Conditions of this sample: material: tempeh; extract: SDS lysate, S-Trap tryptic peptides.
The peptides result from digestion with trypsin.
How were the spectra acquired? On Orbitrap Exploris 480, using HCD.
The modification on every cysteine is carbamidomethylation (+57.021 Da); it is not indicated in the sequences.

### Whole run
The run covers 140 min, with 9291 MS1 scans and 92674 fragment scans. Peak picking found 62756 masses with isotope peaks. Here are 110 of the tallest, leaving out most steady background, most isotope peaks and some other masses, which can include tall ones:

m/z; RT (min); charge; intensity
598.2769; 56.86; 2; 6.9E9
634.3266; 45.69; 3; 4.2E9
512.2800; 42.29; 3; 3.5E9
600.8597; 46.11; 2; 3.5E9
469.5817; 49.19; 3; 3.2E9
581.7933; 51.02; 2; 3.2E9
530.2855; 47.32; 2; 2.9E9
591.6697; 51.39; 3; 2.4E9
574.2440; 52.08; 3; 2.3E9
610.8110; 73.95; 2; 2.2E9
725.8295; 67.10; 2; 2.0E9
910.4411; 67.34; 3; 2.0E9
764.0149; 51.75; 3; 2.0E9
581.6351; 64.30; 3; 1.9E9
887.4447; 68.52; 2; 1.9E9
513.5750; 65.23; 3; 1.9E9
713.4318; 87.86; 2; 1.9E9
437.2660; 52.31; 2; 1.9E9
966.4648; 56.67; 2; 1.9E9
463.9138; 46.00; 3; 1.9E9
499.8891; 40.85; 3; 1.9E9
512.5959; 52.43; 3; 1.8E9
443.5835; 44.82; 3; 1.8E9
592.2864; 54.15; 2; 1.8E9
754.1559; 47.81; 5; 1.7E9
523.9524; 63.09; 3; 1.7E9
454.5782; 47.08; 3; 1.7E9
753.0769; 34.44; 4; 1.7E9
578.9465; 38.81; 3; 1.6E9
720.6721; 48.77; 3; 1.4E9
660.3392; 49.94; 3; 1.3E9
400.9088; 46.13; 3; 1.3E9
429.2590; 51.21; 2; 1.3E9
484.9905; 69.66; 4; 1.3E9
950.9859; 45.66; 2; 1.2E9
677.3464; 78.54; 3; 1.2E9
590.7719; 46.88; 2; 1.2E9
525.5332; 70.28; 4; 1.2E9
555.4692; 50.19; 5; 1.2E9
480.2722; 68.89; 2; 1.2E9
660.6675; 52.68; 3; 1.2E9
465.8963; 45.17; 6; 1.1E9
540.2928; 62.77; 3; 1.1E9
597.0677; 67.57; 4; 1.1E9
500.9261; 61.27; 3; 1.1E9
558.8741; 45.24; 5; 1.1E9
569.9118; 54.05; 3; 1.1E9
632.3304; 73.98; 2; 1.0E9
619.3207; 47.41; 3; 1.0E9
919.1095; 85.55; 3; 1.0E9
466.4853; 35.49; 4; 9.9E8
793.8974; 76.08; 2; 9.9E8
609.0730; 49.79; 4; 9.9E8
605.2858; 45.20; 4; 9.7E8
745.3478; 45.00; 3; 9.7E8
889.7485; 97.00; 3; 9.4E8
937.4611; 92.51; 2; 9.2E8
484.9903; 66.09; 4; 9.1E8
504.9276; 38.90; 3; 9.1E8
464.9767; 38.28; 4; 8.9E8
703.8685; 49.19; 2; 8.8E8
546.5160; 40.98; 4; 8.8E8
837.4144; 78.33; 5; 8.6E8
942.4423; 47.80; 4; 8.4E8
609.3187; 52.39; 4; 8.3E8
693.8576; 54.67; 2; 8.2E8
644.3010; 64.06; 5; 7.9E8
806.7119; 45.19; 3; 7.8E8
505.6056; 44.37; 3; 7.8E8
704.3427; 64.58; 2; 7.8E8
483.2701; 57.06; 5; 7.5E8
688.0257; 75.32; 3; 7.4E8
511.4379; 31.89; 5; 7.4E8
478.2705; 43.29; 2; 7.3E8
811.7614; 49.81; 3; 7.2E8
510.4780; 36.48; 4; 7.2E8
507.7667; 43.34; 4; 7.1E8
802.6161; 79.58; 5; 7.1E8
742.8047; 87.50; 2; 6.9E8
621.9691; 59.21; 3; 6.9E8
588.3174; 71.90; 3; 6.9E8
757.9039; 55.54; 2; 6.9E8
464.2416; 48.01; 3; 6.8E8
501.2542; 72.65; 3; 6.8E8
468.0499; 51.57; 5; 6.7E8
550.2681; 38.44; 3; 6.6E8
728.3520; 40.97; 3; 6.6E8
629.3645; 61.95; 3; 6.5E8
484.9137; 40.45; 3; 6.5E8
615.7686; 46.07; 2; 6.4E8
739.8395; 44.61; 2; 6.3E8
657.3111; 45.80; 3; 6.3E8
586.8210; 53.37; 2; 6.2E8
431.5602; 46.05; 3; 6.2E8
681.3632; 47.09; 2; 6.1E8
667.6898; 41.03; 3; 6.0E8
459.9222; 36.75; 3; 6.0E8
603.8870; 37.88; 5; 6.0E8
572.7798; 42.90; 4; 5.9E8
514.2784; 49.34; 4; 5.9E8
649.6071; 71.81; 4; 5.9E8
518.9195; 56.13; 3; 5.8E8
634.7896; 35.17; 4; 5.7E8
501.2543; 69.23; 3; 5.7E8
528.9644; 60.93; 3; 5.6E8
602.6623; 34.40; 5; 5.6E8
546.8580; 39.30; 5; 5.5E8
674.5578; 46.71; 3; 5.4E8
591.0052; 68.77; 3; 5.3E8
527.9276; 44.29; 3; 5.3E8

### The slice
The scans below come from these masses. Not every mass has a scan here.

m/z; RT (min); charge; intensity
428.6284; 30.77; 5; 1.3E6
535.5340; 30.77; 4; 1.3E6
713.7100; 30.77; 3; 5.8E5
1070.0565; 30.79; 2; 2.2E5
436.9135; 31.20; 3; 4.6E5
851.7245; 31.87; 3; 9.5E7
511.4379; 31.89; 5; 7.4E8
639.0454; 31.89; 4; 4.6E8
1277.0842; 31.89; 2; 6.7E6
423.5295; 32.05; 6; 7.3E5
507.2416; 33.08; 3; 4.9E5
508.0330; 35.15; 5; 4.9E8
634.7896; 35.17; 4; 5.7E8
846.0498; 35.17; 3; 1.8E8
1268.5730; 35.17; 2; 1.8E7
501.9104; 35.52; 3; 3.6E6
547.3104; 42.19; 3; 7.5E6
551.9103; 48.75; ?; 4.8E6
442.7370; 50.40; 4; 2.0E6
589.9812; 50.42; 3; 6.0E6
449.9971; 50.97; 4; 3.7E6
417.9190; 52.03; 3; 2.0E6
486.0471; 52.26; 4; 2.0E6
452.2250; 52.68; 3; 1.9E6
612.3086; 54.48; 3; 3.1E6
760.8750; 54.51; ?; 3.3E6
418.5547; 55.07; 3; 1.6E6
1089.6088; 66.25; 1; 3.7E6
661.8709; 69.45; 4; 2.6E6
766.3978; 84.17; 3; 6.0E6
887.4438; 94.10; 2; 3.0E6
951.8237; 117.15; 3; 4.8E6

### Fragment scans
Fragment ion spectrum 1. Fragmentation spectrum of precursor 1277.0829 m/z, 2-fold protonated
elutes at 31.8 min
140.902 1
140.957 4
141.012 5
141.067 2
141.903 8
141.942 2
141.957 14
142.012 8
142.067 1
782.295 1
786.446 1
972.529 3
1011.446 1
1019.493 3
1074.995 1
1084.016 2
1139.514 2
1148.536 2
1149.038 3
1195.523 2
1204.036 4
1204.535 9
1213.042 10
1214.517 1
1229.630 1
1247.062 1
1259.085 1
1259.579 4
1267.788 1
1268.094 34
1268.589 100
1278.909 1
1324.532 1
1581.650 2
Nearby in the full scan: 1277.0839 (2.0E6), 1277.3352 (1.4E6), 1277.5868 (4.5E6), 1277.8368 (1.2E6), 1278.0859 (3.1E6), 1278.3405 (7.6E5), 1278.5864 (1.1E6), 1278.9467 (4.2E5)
Interpreted peaks:
m/z 782.295: b6
m/z 786.446: y6
m/z 972.529: y7
m/z 1019.493: y15 2+
m/z 1074.995: b16 2+
m/z 1084.016: y16 2+
m/z 1139.514: b17 2+
m/z 1148.536: y17 2+
m/z 1149.038: y17 2+ M+1
m/z 1195.523: b18-NH3 2+
m/z 1204.036: b18 2+
m/z 1204.535: y18-NH3 2+
m/z 1229.630: y9
m/z 1268.094: precursor-H2O 2+
m/z 1268.589: precursor-H2O 2+ M+1
m/z 1324.532: b10
m/z 1581.650: b12
Rank 1: QEEEHEQREEQEWPRKEEK (confidence 99%)

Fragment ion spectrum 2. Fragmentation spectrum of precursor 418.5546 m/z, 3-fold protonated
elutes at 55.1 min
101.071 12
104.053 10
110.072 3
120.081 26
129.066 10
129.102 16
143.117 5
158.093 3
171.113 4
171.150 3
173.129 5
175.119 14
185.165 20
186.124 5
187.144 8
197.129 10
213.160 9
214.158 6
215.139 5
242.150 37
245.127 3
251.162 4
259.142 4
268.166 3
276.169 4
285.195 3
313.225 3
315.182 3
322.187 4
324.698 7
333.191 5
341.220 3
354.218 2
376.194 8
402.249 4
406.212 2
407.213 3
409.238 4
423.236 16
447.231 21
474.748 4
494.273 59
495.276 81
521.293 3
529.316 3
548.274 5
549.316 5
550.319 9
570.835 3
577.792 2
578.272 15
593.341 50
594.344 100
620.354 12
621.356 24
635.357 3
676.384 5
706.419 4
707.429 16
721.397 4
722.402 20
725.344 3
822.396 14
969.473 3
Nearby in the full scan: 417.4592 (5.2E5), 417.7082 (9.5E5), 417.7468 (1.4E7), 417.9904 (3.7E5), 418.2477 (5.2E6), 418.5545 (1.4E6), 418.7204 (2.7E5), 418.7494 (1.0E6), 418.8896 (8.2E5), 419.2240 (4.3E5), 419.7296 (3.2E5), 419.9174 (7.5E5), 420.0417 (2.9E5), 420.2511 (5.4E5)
Interpreted peaks:
m/z 104.053: imm. M
m/z 120.081: imm. F
m/z 129.102: a2
m/z 158.093: y1-NH3
m/z 175.119: y1
m/z 245.127: y2-NH3
m/z 268.166: b3-NH3
m/z 285.195: b3
m/z 376.194: y3
m/z 447.231: y4
m/z 529.316: b5
m/z 577.792: y10 2+
m/z 578.272: y5
m/z 676.384: b6
m/z 725.344: y6
m/z 822.396: y7
m/z 969.473: y8
Rank 1: VGKFPFMANSR (confidence 99%)

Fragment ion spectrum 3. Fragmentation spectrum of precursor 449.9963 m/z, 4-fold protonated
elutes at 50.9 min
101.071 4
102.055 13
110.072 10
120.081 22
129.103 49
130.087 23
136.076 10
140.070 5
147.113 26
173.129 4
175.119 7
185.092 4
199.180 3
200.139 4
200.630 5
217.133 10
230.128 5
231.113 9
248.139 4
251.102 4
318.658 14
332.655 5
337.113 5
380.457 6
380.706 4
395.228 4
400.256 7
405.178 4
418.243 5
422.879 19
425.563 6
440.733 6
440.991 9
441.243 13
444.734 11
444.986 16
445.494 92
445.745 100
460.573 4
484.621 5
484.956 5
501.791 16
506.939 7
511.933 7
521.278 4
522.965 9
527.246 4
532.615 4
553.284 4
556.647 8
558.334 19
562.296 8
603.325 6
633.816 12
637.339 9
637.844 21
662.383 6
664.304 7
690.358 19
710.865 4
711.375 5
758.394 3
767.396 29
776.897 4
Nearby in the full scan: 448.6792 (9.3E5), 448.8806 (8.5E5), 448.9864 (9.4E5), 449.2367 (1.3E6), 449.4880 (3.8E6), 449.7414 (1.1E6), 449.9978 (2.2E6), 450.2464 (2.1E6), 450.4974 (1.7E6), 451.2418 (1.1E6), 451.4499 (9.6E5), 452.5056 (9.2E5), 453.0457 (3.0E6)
Interpreted peaks:
m/z 102.055: a1
m/z 110.072: imm. H
m/z 120.081: imm. F
m/z 129.103: y1-H2O
m/z 130.087: y1-NH3
m/z 147.113: y1
m/z 200.139: int(KA)
m/z 200.630: y4 2+
m/z 332.655: b6-H2O 2+
m/z 400.256: y4
m/z 418.243: y11 3+
m/z 445.494: precursor-H2O 4+
m/z 445.745: precursor-NH3 4+
m/z 484.621: y13 3+
m/z 484.956: y13 3+ M+1
m/z 501.791: y9 2+
m/z 522.965: y14 3+
m/z 527.246: b5-H2O
m/z 556.647: y15 3+
m/z 558.334: y10 2+
m/z 633.816: b11-H2O 2+
m/z 662.383: y12 2+
m/z 664.304: b6-H2O
m/z 690.358: b12-H2O 2+
m/z 767.396: b14-H2O 2+
Rank 1: ETDKAHIFRADLPGVK (confidence 99%)

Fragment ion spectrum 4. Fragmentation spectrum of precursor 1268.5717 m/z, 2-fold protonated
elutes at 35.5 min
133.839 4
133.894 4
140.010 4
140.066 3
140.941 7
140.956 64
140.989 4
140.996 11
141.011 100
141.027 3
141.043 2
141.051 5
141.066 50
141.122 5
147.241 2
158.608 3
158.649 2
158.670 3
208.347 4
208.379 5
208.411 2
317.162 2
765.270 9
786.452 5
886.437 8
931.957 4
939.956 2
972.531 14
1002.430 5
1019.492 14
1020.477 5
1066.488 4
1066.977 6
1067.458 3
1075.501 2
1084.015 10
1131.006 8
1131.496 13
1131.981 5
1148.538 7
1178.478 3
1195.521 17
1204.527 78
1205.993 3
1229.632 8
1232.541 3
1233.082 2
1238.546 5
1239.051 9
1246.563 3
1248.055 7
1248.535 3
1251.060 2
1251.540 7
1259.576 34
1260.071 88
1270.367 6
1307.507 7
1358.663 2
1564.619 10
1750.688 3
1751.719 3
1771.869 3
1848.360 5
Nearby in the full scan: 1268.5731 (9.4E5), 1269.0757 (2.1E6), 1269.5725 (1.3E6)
Relative to scan 1, this peptide measures about 17.02 Da lighter. Recurring here: that scan's y6, y7, y9, y15 2+, y16 2+ and y17 2+. Shifted by that mass, divided by the ion's charge: that scan's b6 to 765.270, b10 to 1307.507, b12 to 1564.619, b16 2+ to 1066.488, b17 2+ to 1131.006.
Interpreted peaks:
m/z 765.270: b6
m/z 786.452: y6
m/z 886.437: y13 2+
m/z 972.531: y7
m/z 1002.430: b15 2+
m/z 1019.492: y15 2+
m/z 1066.488: b16 2+
m/z 1075.501: y16-NH3 2+
m/z 1084.015: y16 2+
m/z 1131.006: b17 2+
m/z 1148.538: y17 2+
m/z 1178.478: b9
m/z 1195.521: b18 2+
m/z 1204.527: y18-NH3 2+
m/z 1229.632: y9
m/z 1259.576: precursor-H2O 2+
m/z 1260.071: precursor-NH3 2+
m/z 1307.507: b10
m/z 1358.663: y10
m/z 1564.619: b12
m/z 1750.688: b13
m/z 1771.869: y13
Rank 1: [-17.0265]-QEEEHEQREEQEWPRKEEK (confidence 99%)

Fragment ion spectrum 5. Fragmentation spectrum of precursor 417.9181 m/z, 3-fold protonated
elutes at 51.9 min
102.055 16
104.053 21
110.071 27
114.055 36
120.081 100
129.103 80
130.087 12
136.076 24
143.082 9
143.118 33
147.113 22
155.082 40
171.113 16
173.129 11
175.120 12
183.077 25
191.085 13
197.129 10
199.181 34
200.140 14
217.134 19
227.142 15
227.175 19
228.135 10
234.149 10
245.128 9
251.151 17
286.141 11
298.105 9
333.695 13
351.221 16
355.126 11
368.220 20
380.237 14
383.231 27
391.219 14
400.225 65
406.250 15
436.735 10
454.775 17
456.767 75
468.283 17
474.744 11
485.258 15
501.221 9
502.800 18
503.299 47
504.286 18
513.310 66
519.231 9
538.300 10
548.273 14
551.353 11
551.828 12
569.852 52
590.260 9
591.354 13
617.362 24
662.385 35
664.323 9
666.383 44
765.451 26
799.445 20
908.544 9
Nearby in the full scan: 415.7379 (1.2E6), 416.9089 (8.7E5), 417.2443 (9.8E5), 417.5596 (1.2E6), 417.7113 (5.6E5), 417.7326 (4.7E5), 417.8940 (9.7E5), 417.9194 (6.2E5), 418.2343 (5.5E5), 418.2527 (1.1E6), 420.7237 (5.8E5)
Interpreted peaks:
m/z 110.071: imm. H
m/z 114.055: b1
m/z 129.103: y1-H2O
m/z 130.087: y1-NH3
m/z 147.113: y1
m/z 227.142: b2
m/z 380.237: y10 3+
m/z 391.219: y7-H2O 2+
m/z 400.225: y7 2+
m/z 456.767: y8 2+
m/z 513.310: y9 2+
m/z 569.852: y10 2+
m/z 591.354: y5
m/z 662.385: y6
m/z 799.445: y7
Rank 1: [+42.0106]-ALILHATKTNK (confidence 99%)

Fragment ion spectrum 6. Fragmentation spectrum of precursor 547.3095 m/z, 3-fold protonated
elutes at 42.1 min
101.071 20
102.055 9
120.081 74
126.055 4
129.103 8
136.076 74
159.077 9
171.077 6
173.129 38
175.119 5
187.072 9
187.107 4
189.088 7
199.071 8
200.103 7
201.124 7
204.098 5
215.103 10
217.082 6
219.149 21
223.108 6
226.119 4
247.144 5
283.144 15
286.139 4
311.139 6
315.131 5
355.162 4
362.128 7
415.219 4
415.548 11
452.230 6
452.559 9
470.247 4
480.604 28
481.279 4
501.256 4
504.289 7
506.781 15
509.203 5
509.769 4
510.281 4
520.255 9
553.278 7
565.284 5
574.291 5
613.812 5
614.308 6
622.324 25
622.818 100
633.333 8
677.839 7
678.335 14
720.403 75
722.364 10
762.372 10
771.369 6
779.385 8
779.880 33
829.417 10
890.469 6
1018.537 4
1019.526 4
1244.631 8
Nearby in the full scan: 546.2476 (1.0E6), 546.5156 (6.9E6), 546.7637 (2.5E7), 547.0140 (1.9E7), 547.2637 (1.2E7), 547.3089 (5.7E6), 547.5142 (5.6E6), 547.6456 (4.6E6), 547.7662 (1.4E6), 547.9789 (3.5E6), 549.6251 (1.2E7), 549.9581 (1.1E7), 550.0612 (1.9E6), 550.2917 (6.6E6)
Interpreted peaks: no assignments
Rank 1: no peptide assigned

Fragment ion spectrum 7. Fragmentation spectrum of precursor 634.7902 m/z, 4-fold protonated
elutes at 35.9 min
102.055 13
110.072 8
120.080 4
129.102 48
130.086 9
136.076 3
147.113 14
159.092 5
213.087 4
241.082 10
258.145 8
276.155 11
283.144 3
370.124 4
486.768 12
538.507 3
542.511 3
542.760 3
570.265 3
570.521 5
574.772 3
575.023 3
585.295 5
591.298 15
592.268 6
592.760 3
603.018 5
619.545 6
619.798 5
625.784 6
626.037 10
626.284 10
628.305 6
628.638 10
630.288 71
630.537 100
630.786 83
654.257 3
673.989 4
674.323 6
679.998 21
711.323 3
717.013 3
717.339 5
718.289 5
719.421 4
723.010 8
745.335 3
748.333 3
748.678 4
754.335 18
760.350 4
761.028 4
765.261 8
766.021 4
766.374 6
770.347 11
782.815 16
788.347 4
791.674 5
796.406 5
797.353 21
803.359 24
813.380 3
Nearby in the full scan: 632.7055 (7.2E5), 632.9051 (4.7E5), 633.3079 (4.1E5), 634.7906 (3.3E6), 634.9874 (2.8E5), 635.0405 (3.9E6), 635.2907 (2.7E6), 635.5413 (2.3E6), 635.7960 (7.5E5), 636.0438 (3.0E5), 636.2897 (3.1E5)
Interpreted peaks:
m/z 102.055: imm. E
m/z 110.072: imm. H
m/z 129.102: y1-H2O
m/z 130.086: y1-NH3
m/z 147.113: y1
m/z 159.092: imm. W
m/z 213.087: a2
m/z 241.082: b2
m/z 258.145: y2-H2O
m/z 276.155: y2
m/z 370.124: b3
m/z 486.768: y7 2+
m/z 542.511: y16 4+
m/z 542.760: y16 4+ M+1
m/z 574.772: y17 4+
m/z 575.023: y17 4+ M+1
m/z 591.298: y13 3+
m/z 630.288: precursor-H2O 4+
m/z 630.537: precursor-NH3 4+
m/z 630.786: precursor-NH3 4+ M+1
m/z 654.257: b10 2+
m/z 679.998: y15 3+
m/z 711.323: b16 3+
m/z 718.289: b11 2+
m/z 723.010: y16 3+
m/z 754.335: b17 3+
m/z 765.261: b6
m/z 766.021: y17 3+
m/z 782.815: b12 2+
m/z 797.353: b18 3+
Rank 1: [-17.0265]-QEEEHEQREEQEWPRKEEK (confidence 99%)

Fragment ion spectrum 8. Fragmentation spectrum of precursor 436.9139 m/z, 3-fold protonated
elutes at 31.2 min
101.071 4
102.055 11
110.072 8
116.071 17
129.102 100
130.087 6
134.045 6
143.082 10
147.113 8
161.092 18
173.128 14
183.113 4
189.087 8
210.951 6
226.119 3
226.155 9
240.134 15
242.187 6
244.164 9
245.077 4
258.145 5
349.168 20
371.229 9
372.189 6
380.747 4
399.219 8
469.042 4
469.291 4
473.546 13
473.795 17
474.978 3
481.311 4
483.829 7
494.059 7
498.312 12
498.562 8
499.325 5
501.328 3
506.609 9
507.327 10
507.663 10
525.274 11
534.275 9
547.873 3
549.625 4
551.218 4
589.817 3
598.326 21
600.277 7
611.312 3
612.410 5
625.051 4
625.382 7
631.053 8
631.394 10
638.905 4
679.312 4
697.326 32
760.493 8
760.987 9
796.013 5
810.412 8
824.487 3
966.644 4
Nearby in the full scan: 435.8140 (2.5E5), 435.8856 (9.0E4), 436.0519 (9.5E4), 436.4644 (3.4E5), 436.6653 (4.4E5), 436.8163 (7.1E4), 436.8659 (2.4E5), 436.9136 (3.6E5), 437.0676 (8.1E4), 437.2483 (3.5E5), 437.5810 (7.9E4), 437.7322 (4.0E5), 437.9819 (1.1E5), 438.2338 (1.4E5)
Interpreted peaks:
m/z 102.055: imm. E
m/z 110.072: imm. H
m/z 129.102: y1-H2O
m/z 130.087: y1-NH3
m/z 147.113: y1
m/z 242.187: b2
m/z 349.168: y3
m/z 371.229: b3
m/z 399.219: y11 3+
m/z 481.311: b4-H2O
m/z 499.325: b4
m/z 525.274: y10-H2O 2+
m/z 534.275: y10 2+
m/z 551.218: int(PGGHSD)
m/z 589.817: y11-NH3 2+
m/z 598.326: y11 2+
m/z 600.277: y6
m/z 612.410: b5
m/z 679.312: y7-H2O
m/z 697.326: y7
m/z 810.412: y8
Rank 1: IKEKLPGGHSDK (confidence 99%)

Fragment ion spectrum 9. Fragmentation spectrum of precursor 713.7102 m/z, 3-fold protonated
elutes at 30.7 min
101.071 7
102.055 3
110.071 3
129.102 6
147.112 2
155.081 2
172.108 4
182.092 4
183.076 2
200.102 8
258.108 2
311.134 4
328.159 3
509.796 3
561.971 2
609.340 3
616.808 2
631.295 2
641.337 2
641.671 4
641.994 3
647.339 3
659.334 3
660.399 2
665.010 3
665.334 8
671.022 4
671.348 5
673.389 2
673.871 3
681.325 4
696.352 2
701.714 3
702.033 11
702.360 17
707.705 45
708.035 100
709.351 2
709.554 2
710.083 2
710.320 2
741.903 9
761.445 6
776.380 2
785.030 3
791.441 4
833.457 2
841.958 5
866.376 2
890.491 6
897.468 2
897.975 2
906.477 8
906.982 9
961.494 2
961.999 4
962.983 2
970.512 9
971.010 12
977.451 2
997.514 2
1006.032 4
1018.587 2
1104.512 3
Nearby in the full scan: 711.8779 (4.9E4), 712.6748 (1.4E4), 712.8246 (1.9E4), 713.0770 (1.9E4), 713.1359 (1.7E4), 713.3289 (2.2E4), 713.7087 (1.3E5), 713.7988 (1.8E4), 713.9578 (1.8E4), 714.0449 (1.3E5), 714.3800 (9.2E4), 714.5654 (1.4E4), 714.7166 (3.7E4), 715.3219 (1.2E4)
Interpreted peaks:
m/z 101.071: a1
m/z 102.055: imm. E
m/z 110.071: imm. H
m/z 129.102: y1-H2O
m/z 147.112: y1
m/z 172.108: a2
m/z 182.092: b2-H2O
m/z 183.076: b2-NH3
m/z 200.102: b2
m/z 258.108: int(QE)
m/z 311.134: b3-NH3
m/z 328.159: b3
m/z 509.796: y9 2+
m/z 609.340: y11 2+
m/z 616.808: b11-NH3 2+
m/z 647.339: y17 3+
m/z 660.399: y6
m/z 671.022: y18 3+
m/z 681.325: b12-NH3 2+
m/z 707.705: precursor-H2O 3+
m/z 708.035: precursor-NH3 3+
m/z 741.903: y13 2+
m/z 761.445: y7
m/z 776.380: b7-H2O
m/z 791.441: y14 2+
m/z 833.457: y15-NH3 2+
m/z 841.958: y15 2+
m/z 890.491: y8
m/z 897.468: b16 2+
m/z 897.975: y16-NH3 2+
m/z 906.477: y16 2+
m/z 906.982: y16 2+ M+1
m/z 961.494: y17-H2O 2+
m/z 961.999: y17-NH3 2+
m/z 970.512: y17 2+
m/z 971.010: y17 2+ M+1
m/z 997.514: y18-NH3 2+
m/z 1006.032: y18 2+
m/z 1018.587: y9
m/z 1104.512: b10-NH3
Rank 1: QAQETVHQAQKETATK[+14.0157]AQK (confidence 85%)

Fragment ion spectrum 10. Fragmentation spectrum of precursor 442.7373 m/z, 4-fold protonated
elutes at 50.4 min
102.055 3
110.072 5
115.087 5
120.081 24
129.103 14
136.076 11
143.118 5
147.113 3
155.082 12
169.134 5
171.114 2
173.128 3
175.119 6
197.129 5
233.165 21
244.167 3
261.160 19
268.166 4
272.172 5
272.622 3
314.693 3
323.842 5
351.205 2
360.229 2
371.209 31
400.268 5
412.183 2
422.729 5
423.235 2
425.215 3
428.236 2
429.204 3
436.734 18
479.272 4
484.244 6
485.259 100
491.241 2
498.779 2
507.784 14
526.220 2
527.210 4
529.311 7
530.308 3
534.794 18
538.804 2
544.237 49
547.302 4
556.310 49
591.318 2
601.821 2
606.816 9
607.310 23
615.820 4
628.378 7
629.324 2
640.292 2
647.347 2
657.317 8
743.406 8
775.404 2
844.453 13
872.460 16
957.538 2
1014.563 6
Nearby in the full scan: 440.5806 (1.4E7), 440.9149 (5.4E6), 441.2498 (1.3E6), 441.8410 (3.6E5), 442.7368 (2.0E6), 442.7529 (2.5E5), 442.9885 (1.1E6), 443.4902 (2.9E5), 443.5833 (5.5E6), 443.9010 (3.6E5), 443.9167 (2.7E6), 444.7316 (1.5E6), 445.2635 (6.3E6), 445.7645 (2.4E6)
Interpreted peaks:
m/z 102.055: imm. E
m/z 143.118: int(GL-CO)
m/z 155.082: int(PG)
m/z 171.114: int(GL)
m/z 175.119: y1
m/z 268.166: int(LPG)
m/z 272.172: y2
m/z 272.622: b5 2+
m/z 314.693: y5 2+
m/z 371.209: y10 3+
m/z 400.268: y3
m/z 412.183: b4-NH3
m/z 422.729: y7 2+
m/z 479.272: y8 2+
m/z 484.244: int(PGLTD)
m/z 485.259: y13 3+
m/z 498.779: y9-H2O 2+
m/z 507.784: y9 2+
m/z 527.210: b5-NH3
m/z 529.311: y4
m/z 544.237: b5
m/z 547.302: y10-H2O 2+
m/z 556.310: y10 2+
m/z 628.378: y5
m/z 629.324: a6
m/z 640.292: b6-NH3
m/z 657.317: b6
m/z 743.406: y6
m/z 844.453: y7
m/z 957.538: y8
m/z 1014.563: y9
Rank 1: KGENDLPGLTDVEKPR (confidence 99%)
Probably co-isolated: FLVPPQESQKR [z=3] - b2 261.160, b3 360.229, y5 647.347, y6 775.404, y7 872.460

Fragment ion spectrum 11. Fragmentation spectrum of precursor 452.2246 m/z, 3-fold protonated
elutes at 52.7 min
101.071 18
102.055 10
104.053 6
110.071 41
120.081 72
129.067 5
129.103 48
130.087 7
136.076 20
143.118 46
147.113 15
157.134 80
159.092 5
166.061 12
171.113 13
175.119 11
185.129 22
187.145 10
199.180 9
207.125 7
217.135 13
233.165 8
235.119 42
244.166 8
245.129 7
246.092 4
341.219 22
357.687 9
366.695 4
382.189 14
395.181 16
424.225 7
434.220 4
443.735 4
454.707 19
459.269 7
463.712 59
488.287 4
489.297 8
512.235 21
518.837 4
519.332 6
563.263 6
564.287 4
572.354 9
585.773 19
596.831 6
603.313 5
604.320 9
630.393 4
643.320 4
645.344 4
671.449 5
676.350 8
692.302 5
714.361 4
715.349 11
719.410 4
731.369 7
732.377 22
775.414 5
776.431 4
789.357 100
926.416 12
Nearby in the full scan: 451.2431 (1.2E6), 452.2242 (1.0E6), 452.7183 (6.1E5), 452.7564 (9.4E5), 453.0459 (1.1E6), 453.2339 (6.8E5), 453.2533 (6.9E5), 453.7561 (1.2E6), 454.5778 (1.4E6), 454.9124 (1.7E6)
Interpreted peaks:
m/z 101.071: imm. Q
m/z 102.055: imm. E
m/z 104.053: imm. M
m/z 110.071: imm. H
m/z 120.081: imm. F
m/z 157.134: a2
m/z 175.119: y1
m/z 185.129: b2
m/z 207.125: int(PH-CO)
m/z 217.135: int(FP-CO)
m/z 235.119: int(PH)
m/z 245.129: int(FP)
m/z 382.189: int(FPH)
m/z 395.181: y6 2+
m/z 434.220: y3
m/z 454.707: y7-H2O 2+
m/z 463.712: y7 2+
m/z 512.235: y8 2+
m/z 563.263: y4
m/z 585.773: y9 2+
m/z 692.302: y5
m/z 789.357: y6
m/z 926.416: y7
Rank 1: ALFPHPEEMQR (confidence 99%)

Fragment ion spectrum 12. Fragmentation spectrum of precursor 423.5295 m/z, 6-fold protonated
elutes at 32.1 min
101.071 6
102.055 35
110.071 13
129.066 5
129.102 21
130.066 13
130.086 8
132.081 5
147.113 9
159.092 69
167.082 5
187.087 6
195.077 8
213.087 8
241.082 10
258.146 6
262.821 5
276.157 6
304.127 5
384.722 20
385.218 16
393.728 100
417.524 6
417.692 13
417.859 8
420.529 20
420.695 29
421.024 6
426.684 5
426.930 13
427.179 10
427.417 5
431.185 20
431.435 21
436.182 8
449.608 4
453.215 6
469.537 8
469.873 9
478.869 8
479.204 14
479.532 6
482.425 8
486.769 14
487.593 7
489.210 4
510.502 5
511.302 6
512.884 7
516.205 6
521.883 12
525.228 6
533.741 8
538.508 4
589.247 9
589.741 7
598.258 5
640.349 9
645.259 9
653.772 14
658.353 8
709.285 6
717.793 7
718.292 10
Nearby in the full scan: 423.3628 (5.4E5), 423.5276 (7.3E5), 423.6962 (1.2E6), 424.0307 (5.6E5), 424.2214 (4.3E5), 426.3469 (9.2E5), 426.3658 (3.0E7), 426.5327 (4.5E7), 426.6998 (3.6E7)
Same neutral mass as scan 7, at another charge, but 4 min earlier. Shared peaks include that scan's b2, b11 2+, y1, y2 and y7 2+.
Interpreted peaks:
m/z 101.071: imm. Q
m/z 102.055: imm. E
m/z 110.071: imm. H
m/z 129.102: y1-H2O
m/z 130.066: y2-NH3 2+
m/z 130.086: y1-NH3
m/z 147.113: y1
m/z 159.092: imm. W
m/z 213.087: a2
m/z 241.082: b2
m/z 258.146: y2-H2O
m/z 262.821: y6 3+
m/z 276.157: y2
m/z 384.722: y6-H2O 2+
m/z 385.218: y6-NH3 2+
m/z 393.728: y6 2+
m/z 420.529: precursor-H2O 6+
m/z 420.695: precursor-NH3 6+
m/z 479.204: b11 3+
m/z 486.769: y7 2+
m/z 511.302: int(PRKE)
m/z 589.741: b9 2+
m/z 645.259: b10-H2O 2+
m/z 709.285: b11-H2O 2+
m/z 718.292: b11 2+
Rank 1: [-17.0265]-QEEEHEQREEQEWPRKEEK (confidence 90%)

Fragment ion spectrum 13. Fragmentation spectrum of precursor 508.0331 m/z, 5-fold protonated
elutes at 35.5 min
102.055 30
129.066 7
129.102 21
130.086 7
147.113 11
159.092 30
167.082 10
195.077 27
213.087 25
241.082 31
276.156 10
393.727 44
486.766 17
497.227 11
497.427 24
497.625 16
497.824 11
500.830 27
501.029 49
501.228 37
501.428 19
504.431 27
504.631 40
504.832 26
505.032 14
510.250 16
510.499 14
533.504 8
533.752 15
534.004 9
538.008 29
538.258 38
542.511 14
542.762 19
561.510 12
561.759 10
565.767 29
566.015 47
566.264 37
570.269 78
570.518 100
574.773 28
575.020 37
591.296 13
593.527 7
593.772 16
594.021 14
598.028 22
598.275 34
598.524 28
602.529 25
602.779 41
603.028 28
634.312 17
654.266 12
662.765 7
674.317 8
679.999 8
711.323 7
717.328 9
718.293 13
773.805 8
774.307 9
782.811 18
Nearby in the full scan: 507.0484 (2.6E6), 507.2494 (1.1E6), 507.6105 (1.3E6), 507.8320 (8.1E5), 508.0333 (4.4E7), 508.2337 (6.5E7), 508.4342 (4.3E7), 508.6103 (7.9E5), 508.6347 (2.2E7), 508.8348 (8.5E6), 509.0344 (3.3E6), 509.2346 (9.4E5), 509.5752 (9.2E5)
The same neutral mass as scan 7, in a different charge state and at about the same time. Shared peaks include scan 7's b11 2+, b12 2+, b16 3+, y1, y2, y7 2+, y13 3+ and y15 3+.
Interpreted peaks:
m/z 102.055: imm. E
m/z 129.102: y1-H2O
m/z 130.086: y1-NH3
m/z 147.113: y1
m/z 159.092: imm. W
m/z 213.087: a2
m/z 241.082: b2
m/z 276.156: y2
m/z 393.727: y6 2+
m/z 486.766: y7 2+
m/z 504.431: precursor-H2O 5+
m/z 504.631: precursor-NH3 5+
m/z 504.832: precursor-NH3 5+ M+1
m/z 505.032: precursor-NH3 5+ M+2
m/z 591.296: y13 3+
m/z 634.312: y14 3+
m/z 654.266: b10 2+
m/z 679.999: y15 3+
m/z 711.323: b16 3+
m/z 718.293: b11 2+
m/z 773.805: b12-H2O 2+
m/z 774.307: b12-NH3 2+
m/z 782.811: b12 2+
Rank 1: [-17.0265]-QEEEHEQREEQEWPRKEEK (confidence 99%)

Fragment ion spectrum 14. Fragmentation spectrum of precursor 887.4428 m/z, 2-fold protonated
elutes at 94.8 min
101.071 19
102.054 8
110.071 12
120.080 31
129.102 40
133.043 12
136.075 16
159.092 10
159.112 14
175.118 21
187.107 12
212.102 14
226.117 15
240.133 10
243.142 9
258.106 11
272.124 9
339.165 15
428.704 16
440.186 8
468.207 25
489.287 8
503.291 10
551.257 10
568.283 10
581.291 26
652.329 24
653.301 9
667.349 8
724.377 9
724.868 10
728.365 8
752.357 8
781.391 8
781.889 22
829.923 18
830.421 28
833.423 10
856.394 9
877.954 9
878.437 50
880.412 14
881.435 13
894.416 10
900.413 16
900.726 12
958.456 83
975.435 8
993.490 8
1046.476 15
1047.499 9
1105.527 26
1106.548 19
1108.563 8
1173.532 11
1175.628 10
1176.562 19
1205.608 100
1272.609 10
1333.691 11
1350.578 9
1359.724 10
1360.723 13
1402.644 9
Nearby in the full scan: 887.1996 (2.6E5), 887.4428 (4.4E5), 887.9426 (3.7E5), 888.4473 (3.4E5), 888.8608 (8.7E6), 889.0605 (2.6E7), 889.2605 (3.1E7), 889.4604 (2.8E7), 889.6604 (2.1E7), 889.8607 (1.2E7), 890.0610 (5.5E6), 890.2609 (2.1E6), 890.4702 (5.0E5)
Interpreted peaks:
m/z 101.071: a1
m/z 102.054: imm. E
m/z 120.080: imm. F
m/z 175.118: y1
m/z 339.165: b3-NH3
m/z 468.207: b4-NH3
m/z 581.291: b5-NH3
m/z 652.329: b6-NH3
m/z 878.437: precursor-H2O 2+
m/z 958.456: y9
m/z 1105.527: y10
m/z 1176.562: y11
m/z 1272.609: y12-NH3
Rank 1: QVQELAFPGSAQDVER (confidence 90%)

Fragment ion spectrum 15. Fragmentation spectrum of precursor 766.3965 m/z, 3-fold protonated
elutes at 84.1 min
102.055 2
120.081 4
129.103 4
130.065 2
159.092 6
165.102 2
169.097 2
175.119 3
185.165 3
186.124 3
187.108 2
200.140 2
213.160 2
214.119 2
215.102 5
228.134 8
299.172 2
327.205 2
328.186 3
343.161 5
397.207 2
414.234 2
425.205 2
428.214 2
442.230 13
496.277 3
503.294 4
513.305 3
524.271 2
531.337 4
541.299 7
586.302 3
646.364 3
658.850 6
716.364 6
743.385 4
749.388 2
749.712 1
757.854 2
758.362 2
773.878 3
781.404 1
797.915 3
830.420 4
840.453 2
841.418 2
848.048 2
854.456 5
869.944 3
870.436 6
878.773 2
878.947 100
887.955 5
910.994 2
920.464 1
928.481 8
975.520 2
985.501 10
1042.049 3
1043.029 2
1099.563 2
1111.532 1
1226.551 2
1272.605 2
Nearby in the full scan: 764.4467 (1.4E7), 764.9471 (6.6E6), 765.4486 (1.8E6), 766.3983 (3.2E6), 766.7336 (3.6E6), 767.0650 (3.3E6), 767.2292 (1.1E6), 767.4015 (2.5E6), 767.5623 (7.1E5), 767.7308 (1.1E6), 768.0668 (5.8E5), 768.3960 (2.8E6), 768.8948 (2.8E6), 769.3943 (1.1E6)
Interpreted peaks:
m/z 175.119: y1
m/z 186.124: int(NV-CO)
m/z 187.108: a2
m/z 200.140: int(LN-CO)
m/z 214.119: int(NV)
m/z 215.102: b2
m/z 228.134: int(LN)
m/z 327.205: int(LNV)
m/z 328.186: b3
m/z 343.161: int(DLN)
m/z 414.234: a4
m/z 425.205: b4-NH3
m/z 442.230: b4
m/z 513.305: a5
m/z 524.271: b5-NH3
m/z 531.337: y4
m/z 541.299: b5
m/z 646.364: y5
m/z 658.850: y11 2+
m/z 716.364: y12 2+
m/z 743.385: y6-H2O
m/z 773.878: y13 2+
m/z 830.420: y14 2+
m/z 869.944: y15-H2O 2+
m/z 870.436: y15-NH3 2+
m/z 878.947: y15 2+
m/z 928.481: y16 2+
m/z 975.520: y8
m/z 985.501: y17 2+
m/z 1042.049: y18 2+
m/z 1099.563: y19 2+
Rank 1: VDLNVPLDDNLNITDDTRVR (confidence 99%)

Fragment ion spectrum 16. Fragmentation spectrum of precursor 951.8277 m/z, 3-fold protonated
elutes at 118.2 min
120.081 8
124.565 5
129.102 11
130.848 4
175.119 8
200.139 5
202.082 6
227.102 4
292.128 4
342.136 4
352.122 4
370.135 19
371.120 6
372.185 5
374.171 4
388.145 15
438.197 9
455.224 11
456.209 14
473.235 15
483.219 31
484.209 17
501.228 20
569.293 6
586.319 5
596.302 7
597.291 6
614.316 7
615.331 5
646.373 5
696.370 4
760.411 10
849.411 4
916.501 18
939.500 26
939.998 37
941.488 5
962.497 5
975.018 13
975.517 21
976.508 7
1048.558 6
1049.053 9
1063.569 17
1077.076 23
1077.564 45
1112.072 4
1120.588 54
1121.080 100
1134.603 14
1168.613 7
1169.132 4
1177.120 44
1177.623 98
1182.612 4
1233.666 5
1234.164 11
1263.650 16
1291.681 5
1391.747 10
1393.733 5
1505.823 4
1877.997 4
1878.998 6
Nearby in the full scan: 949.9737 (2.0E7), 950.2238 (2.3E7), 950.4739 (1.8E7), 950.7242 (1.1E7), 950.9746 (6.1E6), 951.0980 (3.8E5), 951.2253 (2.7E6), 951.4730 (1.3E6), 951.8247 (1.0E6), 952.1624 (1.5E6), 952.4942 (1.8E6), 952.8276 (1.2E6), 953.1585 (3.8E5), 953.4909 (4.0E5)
Interpreted peaks:
m/z 120.081: imm. F
m/z 175.119: y1
m/z 202.082: int(SN)
m/z 227.102: int(PE)
m/z 292.128: int(SGF)
m/z 370.135: b4-H2O
m/z 371.120: b4-NH3
m/z 372.185: int(GSNI)
m/z 374.171: int(PEF)
m/z 388.145: b4
m/z 473.235: a5
m/z 483.219: b5-H2O
m/z 484.209: b5-NH3
m/z 501.228: b5
m/z 586.319: a6
m/z 596.302: b6-H2O
m/z 597.291: b6-NH3
m/z 614.316: b6
m/z 646.373: y5
m/z 696.370: y12 2+
m/z 760.411: y6
m/z 916.501: y8
m/z 939.500: y16 2+
m/z 939.998: y16 2+ M+1
m/z 975.018: y17 2+
m/z 975.517: y17 2+ M+1
m/z 1048.558: y18 2+
m/z 1049.053: y18 2+ M+1
m/z 1063.569: y9
m/z 1077.076: y19 2+
m/z 1112.072: y20-NH3 2+
m/z 1120.588: y20 2+
m/z 1134.603: y10
m/z 1168.613: y21-NH3 2+
m/z 1177.120: y21 2+
m/z 1177.623: y21 2+ M+1
m/z 1233.666: y22 2+
m/z 1234.164: y22 2+ M+1
m/z 1263.650: y11
m/z 1391.747: y12
m/z 1877.997: y16
m/z 1878.998: y16 M+1
Rank 1: EGSNILSGFAPEFLKEAFGVNMQIVR (confidence 99%)

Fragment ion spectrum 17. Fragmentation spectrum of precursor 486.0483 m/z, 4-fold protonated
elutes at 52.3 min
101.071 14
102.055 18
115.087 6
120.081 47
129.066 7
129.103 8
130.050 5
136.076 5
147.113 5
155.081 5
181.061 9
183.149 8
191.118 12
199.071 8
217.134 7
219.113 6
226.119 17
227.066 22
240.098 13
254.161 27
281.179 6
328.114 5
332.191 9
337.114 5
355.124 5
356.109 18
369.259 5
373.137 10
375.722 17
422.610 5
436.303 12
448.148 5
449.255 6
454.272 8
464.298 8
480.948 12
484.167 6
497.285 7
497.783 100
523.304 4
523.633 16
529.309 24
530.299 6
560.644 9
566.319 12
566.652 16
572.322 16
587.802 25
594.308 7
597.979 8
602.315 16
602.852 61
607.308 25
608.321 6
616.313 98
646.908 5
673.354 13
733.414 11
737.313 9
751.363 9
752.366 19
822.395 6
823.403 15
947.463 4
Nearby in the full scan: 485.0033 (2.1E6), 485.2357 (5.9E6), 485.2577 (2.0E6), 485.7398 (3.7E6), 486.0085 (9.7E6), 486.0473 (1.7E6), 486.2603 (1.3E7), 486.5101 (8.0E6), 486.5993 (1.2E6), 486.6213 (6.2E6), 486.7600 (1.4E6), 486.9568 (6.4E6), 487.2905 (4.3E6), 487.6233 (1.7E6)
Interpreted peaks: no assignments
Rank 1: none found

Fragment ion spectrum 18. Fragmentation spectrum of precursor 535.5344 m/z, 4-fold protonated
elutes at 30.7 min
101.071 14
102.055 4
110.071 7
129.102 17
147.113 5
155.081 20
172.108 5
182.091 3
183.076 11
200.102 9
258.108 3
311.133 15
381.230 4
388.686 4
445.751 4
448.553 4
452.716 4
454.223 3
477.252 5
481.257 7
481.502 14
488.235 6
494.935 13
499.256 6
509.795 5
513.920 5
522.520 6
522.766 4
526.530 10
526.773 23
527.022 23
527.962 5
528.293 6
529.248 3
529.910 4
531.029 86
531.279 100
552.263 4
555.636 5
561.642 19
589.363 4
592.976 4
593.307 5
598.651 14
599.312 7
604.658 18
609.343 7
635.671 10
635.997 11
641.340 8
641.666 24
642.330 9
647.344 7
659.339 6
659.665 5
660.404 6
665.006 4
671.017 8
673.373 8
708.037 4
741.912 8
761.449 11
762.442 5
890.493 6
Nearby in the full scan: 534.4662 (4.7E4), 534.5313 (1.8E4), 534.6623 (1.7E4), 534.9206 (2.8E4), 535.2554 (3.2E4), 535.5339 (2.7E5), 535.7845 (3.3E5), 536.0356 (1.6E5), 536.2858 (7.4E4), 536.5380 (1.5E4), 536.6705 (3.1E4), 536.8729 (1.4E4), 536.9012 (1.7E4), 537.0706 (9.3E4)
Same neutral mass as scan 9, at another charge and at about the same time. Recurring here: scan 9's y6, y7, y8, y9 2+, y11 2+, y13 2+, y17 3+ and y18 3+.
Interpreted peaks:
m/z 101.071: a1
m/z 102.055: imm. E
m/z 110.071: imm. H
m/z 129.102: y1-H2O
m/z 147.113: y1
m/z 172.108: a2
m/z 182.091: b2-H2O
m/z 183.076: b2-NH3
m/z 200.102: b2
m/z 258.108: int(QE)
m/z 311.133: b3-NH3
m/z 381.230: y7 2+
m/z 388.686: b7-H2O 2+
m/z 445.751: y8 2+
m/z 452.716: b8-H2O 2+
m/z 488.235: b9-H2O 2+
m/z 494.935: y13 3+
m/z 509.795: y9 2+
m/z 527.962: y14 3+
m/z 528.293: y14 3+ M+1
m/z 531.029: precursor-H2O 4+
m/z 531.279: precursor-NH3 4+
m/z 552.263: b10-H2O 2+
m/z 561.642: y15 3+
m/z 589.363: y5
m/z 598.651: b16 3+
m/z 604.658: y16 3+
m/z 609.343: y11 2+
m/z 647.344: y17 3+
m/z 660.404: y6
m/z 665.006: b18 3+
m/z 671.017: y18 3+
m/z 673.373: y12 2+
m/z 741.912: y13 2+
m/z 761.449: y7
m/z 890.493: y8
Rank 1: QAQETVHQAQKETATK[+14.0157]AQK (confidence 85%)

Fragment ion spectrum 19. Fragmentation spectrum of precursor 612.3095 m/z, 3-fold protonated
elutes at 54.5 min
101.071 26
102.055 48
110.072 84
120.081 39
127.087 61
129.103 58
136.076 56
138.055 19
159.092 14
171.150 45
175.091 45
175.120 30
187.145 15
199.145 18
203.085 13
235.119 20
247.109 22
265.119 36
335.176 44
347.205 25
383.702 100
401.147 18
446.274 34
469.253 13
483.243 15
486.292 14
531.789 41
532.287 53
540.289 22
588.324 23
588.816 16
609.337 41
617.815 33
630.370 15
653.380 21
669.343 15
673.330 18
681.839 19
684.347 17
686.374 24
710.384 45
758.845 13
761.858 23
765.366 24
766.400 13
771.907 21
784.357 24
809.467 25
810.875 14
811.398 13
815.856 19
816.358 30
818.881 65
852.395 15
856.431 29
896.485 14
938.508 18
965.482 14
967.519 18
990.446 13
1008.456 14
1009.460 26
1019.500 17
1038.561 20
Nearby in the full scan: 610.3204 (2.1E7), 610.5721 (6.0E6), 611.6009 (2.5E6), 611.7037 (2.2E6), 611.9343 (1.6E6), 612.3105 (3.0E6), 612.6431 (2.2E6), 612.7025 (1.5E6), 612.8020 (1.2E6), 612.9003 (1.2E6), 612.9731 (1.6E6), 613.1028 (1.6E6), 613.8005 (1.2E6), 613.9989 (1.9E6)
Interpreted peaks:
m/z 102.055: a1
m/z 110.072: imm. H
m/z 136.076: imm. Y
m/z 175.120: y1
m/z 265.119: a2
m/z 347.205: y3
m/z 446.274: y4
m/z 609.337: y5
m/z 686.374: y13 2+
m/z 710.384: y6
m/z 771.907: y15 2+
m/z 896.485: y8
m/z 967.519: y9
m/z 1008.456: b10-H2O
m/z 1038.561: y10
Rank 1: EYGNPVHAASVTYVATR (confidence 99%)

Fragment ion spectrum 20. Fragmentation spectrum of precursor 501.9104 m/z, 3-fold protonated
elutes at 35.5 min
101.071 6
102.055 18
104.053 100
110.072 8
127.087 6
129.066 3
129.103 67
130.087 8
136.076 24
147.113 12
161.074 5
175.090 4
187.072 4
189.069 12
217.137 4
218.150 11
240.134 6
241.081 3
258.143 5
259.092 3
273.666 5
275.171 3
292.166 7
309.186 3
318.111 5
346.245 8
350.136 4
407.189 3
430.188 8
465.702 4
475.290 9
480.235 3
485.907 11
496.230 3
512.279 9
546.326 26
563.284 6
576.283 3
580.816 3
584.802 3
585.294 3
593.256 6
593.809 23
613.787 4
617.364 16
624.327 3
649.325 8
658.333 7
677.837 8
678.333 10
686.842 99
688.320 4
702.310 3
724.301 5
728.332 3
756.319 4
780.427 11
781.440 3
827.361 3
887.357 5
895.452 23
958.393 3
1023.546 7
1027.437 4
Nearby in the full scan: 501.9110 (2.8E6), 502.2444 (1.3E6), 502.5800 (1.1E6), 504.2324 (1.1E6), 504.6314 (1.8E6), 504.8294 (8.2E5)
Interpreted peaks:
m/z 102.055: imm. E
m/z 104.053: imm. M
m/z 129.103: y1-H2O
m/z 130.087: y1-NH3
m/z 136.076: imm. Y
m/z 147.113: y1
m/z 161.074: a2
m/z 187.072: int(GE)
m/z 189.069: b2
m/z 218.150: y2
m/z 240.134: int(EK-H2O)
m/z 258.143: int(EK)
m/z 273.666: y5 2+
m/z 292.166: int(YK)
m/z 309.186: y6 2+
m/z 318.111: b3
m/z 346.245: y3
m/z 350.136: int(GEY)
m/z 475.290: y4
m/z 496.230: precursor-NH3 3+
m/z 512.279: y9 2+
m/z 546.326: y5
m/z 584.802: y10-H2O 2+
m/z 585.294: y10-NH3 2+
m/z 593.809: y10 2+
m/z 617.364: y6
m/z 649.325: y11-H2O 2+
m/z 658.333: y11 2+
m/z 677.837: y12-H2O 2+
m/z 678.333: y12-NH3 2+
m/z 686.842: y12 2+
m/z 724.301: b6
m/z 780.427: y7
m/z 887.357: b7
m/z 895.452: y8
m/z 958.393: b8
m/z 1023.546: y9
Rank 1: MGEYKDYAAEKAK (confidence 99%)

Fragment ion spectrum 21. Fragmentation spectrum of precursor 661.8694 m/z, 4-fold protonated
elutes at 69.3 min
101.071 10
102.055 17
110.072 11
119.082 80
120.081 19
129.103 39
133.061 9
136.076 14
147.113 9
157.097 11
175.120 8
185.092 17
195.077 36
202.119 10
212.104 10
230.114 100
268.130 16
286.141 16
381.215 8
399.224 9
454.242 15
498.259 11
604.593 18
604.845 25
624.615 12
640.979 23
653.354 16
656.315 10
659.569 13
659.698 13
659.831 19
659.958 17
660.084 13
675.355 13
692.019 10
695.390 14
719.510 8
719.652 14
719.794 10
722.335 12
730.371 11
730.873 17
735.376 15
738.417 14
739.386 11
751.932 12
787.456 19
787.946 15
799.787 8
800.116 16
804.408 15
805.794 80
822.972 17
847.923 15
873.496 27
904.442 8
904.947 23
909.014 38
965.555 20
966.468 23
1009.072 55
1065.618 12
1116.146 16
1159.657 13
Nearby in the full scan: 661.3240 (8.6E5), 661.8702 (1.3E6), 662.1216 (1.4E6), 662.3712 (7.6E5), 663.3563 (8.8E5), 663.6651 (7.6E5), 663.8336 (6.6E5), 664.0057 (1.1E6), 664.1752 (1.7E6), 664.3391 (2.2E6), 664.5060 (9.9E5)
Interpreted peaks:
m/z 101.071: imm. Q
m/z 129.103: y1-H2O
m/z 147.113: y1
m/z 202.119: a2
m/z 212.104: b2-H2O
m/z 230.114: b2
m/z 268.130: int(PST-H2O)
m/z 286.141: int(PST)
m/z 399.224: int(PSTI)
m/z 604.593: y25 4+
m/z 604.845: y25 4+ M+1
m/z 695.390: y14 2+
m/z 751.932: y15 2+
m/z 787.456: y16 2+
m/z 805.794: y25 3+
m/z 822.972: y17 2+
m/z 873.496: y18 2+
m/z 909.014: y19 2+
m/z 965.555: y20 2+
m/z 1009.072: y21 2+
m/z 1065.618: y22 2+
m/z 1116.146: y23 2+
m/z 1159.657: y24 2+
Rank 1: TQPSTISLATAAIADKAVSAKNTVASK (confidence 99%)

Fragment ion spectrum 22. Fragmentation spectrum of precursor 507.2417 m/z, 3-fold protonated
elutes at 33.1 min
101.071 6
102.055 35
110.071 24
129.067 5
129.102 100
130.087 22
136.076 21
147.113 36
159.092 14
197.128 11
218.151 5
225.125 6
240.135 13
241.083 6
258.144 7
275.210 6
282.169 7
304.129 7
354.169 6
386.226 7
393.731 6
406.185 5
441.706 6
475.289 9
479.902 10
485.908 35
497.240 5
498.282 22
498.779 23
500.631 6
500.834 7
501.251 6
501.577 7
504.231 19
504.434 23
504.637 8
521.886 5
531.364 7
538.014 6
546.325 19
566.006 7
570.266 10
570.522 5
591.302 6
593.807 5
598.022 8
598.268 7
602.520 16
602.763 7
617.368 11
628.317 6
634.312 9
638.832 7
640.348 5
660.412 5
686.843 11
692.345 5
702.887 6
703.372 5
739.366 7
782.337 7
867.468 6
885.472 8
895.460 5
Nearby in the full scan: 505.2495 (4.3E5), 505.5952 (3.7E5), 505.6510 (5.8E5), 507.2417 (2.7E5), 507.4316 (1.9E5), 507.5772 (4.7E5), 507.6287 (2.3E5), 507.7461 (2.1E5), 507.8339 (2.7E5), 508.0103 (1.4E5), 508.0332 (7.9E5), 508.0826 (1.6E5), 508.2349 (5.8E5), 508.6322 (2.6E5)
Compared with scan 20, this peptide measures about 15.99 Da heavier. Recurring here: that scan's y1, y2, y4, y5, y6, y8, y10 2+ and y12 2+.
Interpreted peaks:
m/z 102.055: imm. E
m/z 129.102: y1-H2O
m/z 130.087: y1-NH3
m/z 136.076: imm. Y
m/z 147.113: y1
m/z 218.151: y2
m/z 304.129: b5-H2O 2+
m/z 475.289: y4
m/z 485.908: precursor-CH4SO 3+
m/z 546.325: y5
m/z 593.807: y10 2+
m/z 617.368: y6
m/z 686.843: y12 2+
m/z 895.460: y8
Rank 1: M[+15.9949]GEYKDYAAEKAK (confidence 99%)

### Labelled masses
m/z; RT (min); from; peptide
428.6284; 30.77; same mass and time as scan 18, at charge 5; QAQETVHQAQKETATK[+14.0157]AQK
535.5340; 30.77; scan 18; QAQETVHQAQKETATK[+14.0157]AQK
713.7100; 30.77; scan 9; QAQETVHQAQKETATK[+14.0157]AQK
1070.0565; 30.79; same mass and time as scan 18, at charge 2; QAQETVHQAQKETATK[+14.0157]AQK
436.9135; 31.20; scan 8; IKEKLPGGHSDK
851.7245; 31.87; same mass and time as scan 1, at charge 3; QEEEHEQREEQEWPRKEEK
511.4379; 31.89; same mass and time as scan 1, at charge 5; QEEEHEQREEQEWPRKEEK
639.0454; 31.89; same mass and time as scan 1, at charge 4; QEEEHEQREEQEWPRKEEK
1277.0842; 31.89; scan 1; QEEEHEQREEQEWPRKEEK
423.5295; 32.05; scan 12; [-17.0265]-QEEEHEQREEQEWPRKEEK
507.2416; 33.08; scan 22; M[+15.9949]GEYKDYAAEKAK
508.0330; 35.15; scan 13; [-17.0265]-QEEEHEQREEQEWPRKEEK
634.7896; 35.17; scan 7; [-17.0265]-QEEEHEQREEQEWPRKEEK
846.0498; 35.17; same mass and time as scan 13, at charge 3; [-17.0265]-QEEEHEQREEQEWPRKEEK
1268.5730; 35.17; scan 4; [-17.0265]-QEEEHEQREEQEWPRKEEK
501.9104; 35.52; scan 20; MGEYKDYAAEKAK
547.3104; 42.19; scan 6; unassigned
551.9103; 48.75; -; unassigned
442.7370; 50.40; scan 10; KGENDLPGLTDVEKPR
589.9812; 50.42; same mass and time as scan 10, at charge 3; KGENDLPGLTDVEKPR
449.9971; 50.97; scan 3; ETDKAHIFRADLPGVK
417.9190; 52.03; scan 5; [+42.0106]-ALILHATKTNK
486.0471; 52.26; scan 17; unassigned
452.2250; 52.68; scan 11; ALFPHPEEMQR
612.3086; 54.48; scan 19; EYGNPVHAASVTYVATR
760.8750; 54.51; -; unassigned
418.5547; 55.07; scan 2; VGKFPFMANSR
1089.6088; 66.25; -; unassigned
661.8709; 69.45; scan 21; TQPSTISLATAAIADKAVSAKNTVASK
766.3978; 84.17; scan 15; VDLNVPLDDNLNITDDTRVR
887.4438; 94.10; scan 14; QVQELAFPGSAQDVER
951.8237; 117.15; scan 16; EGSNILSGFAPEFLKEAFGVNMQIVR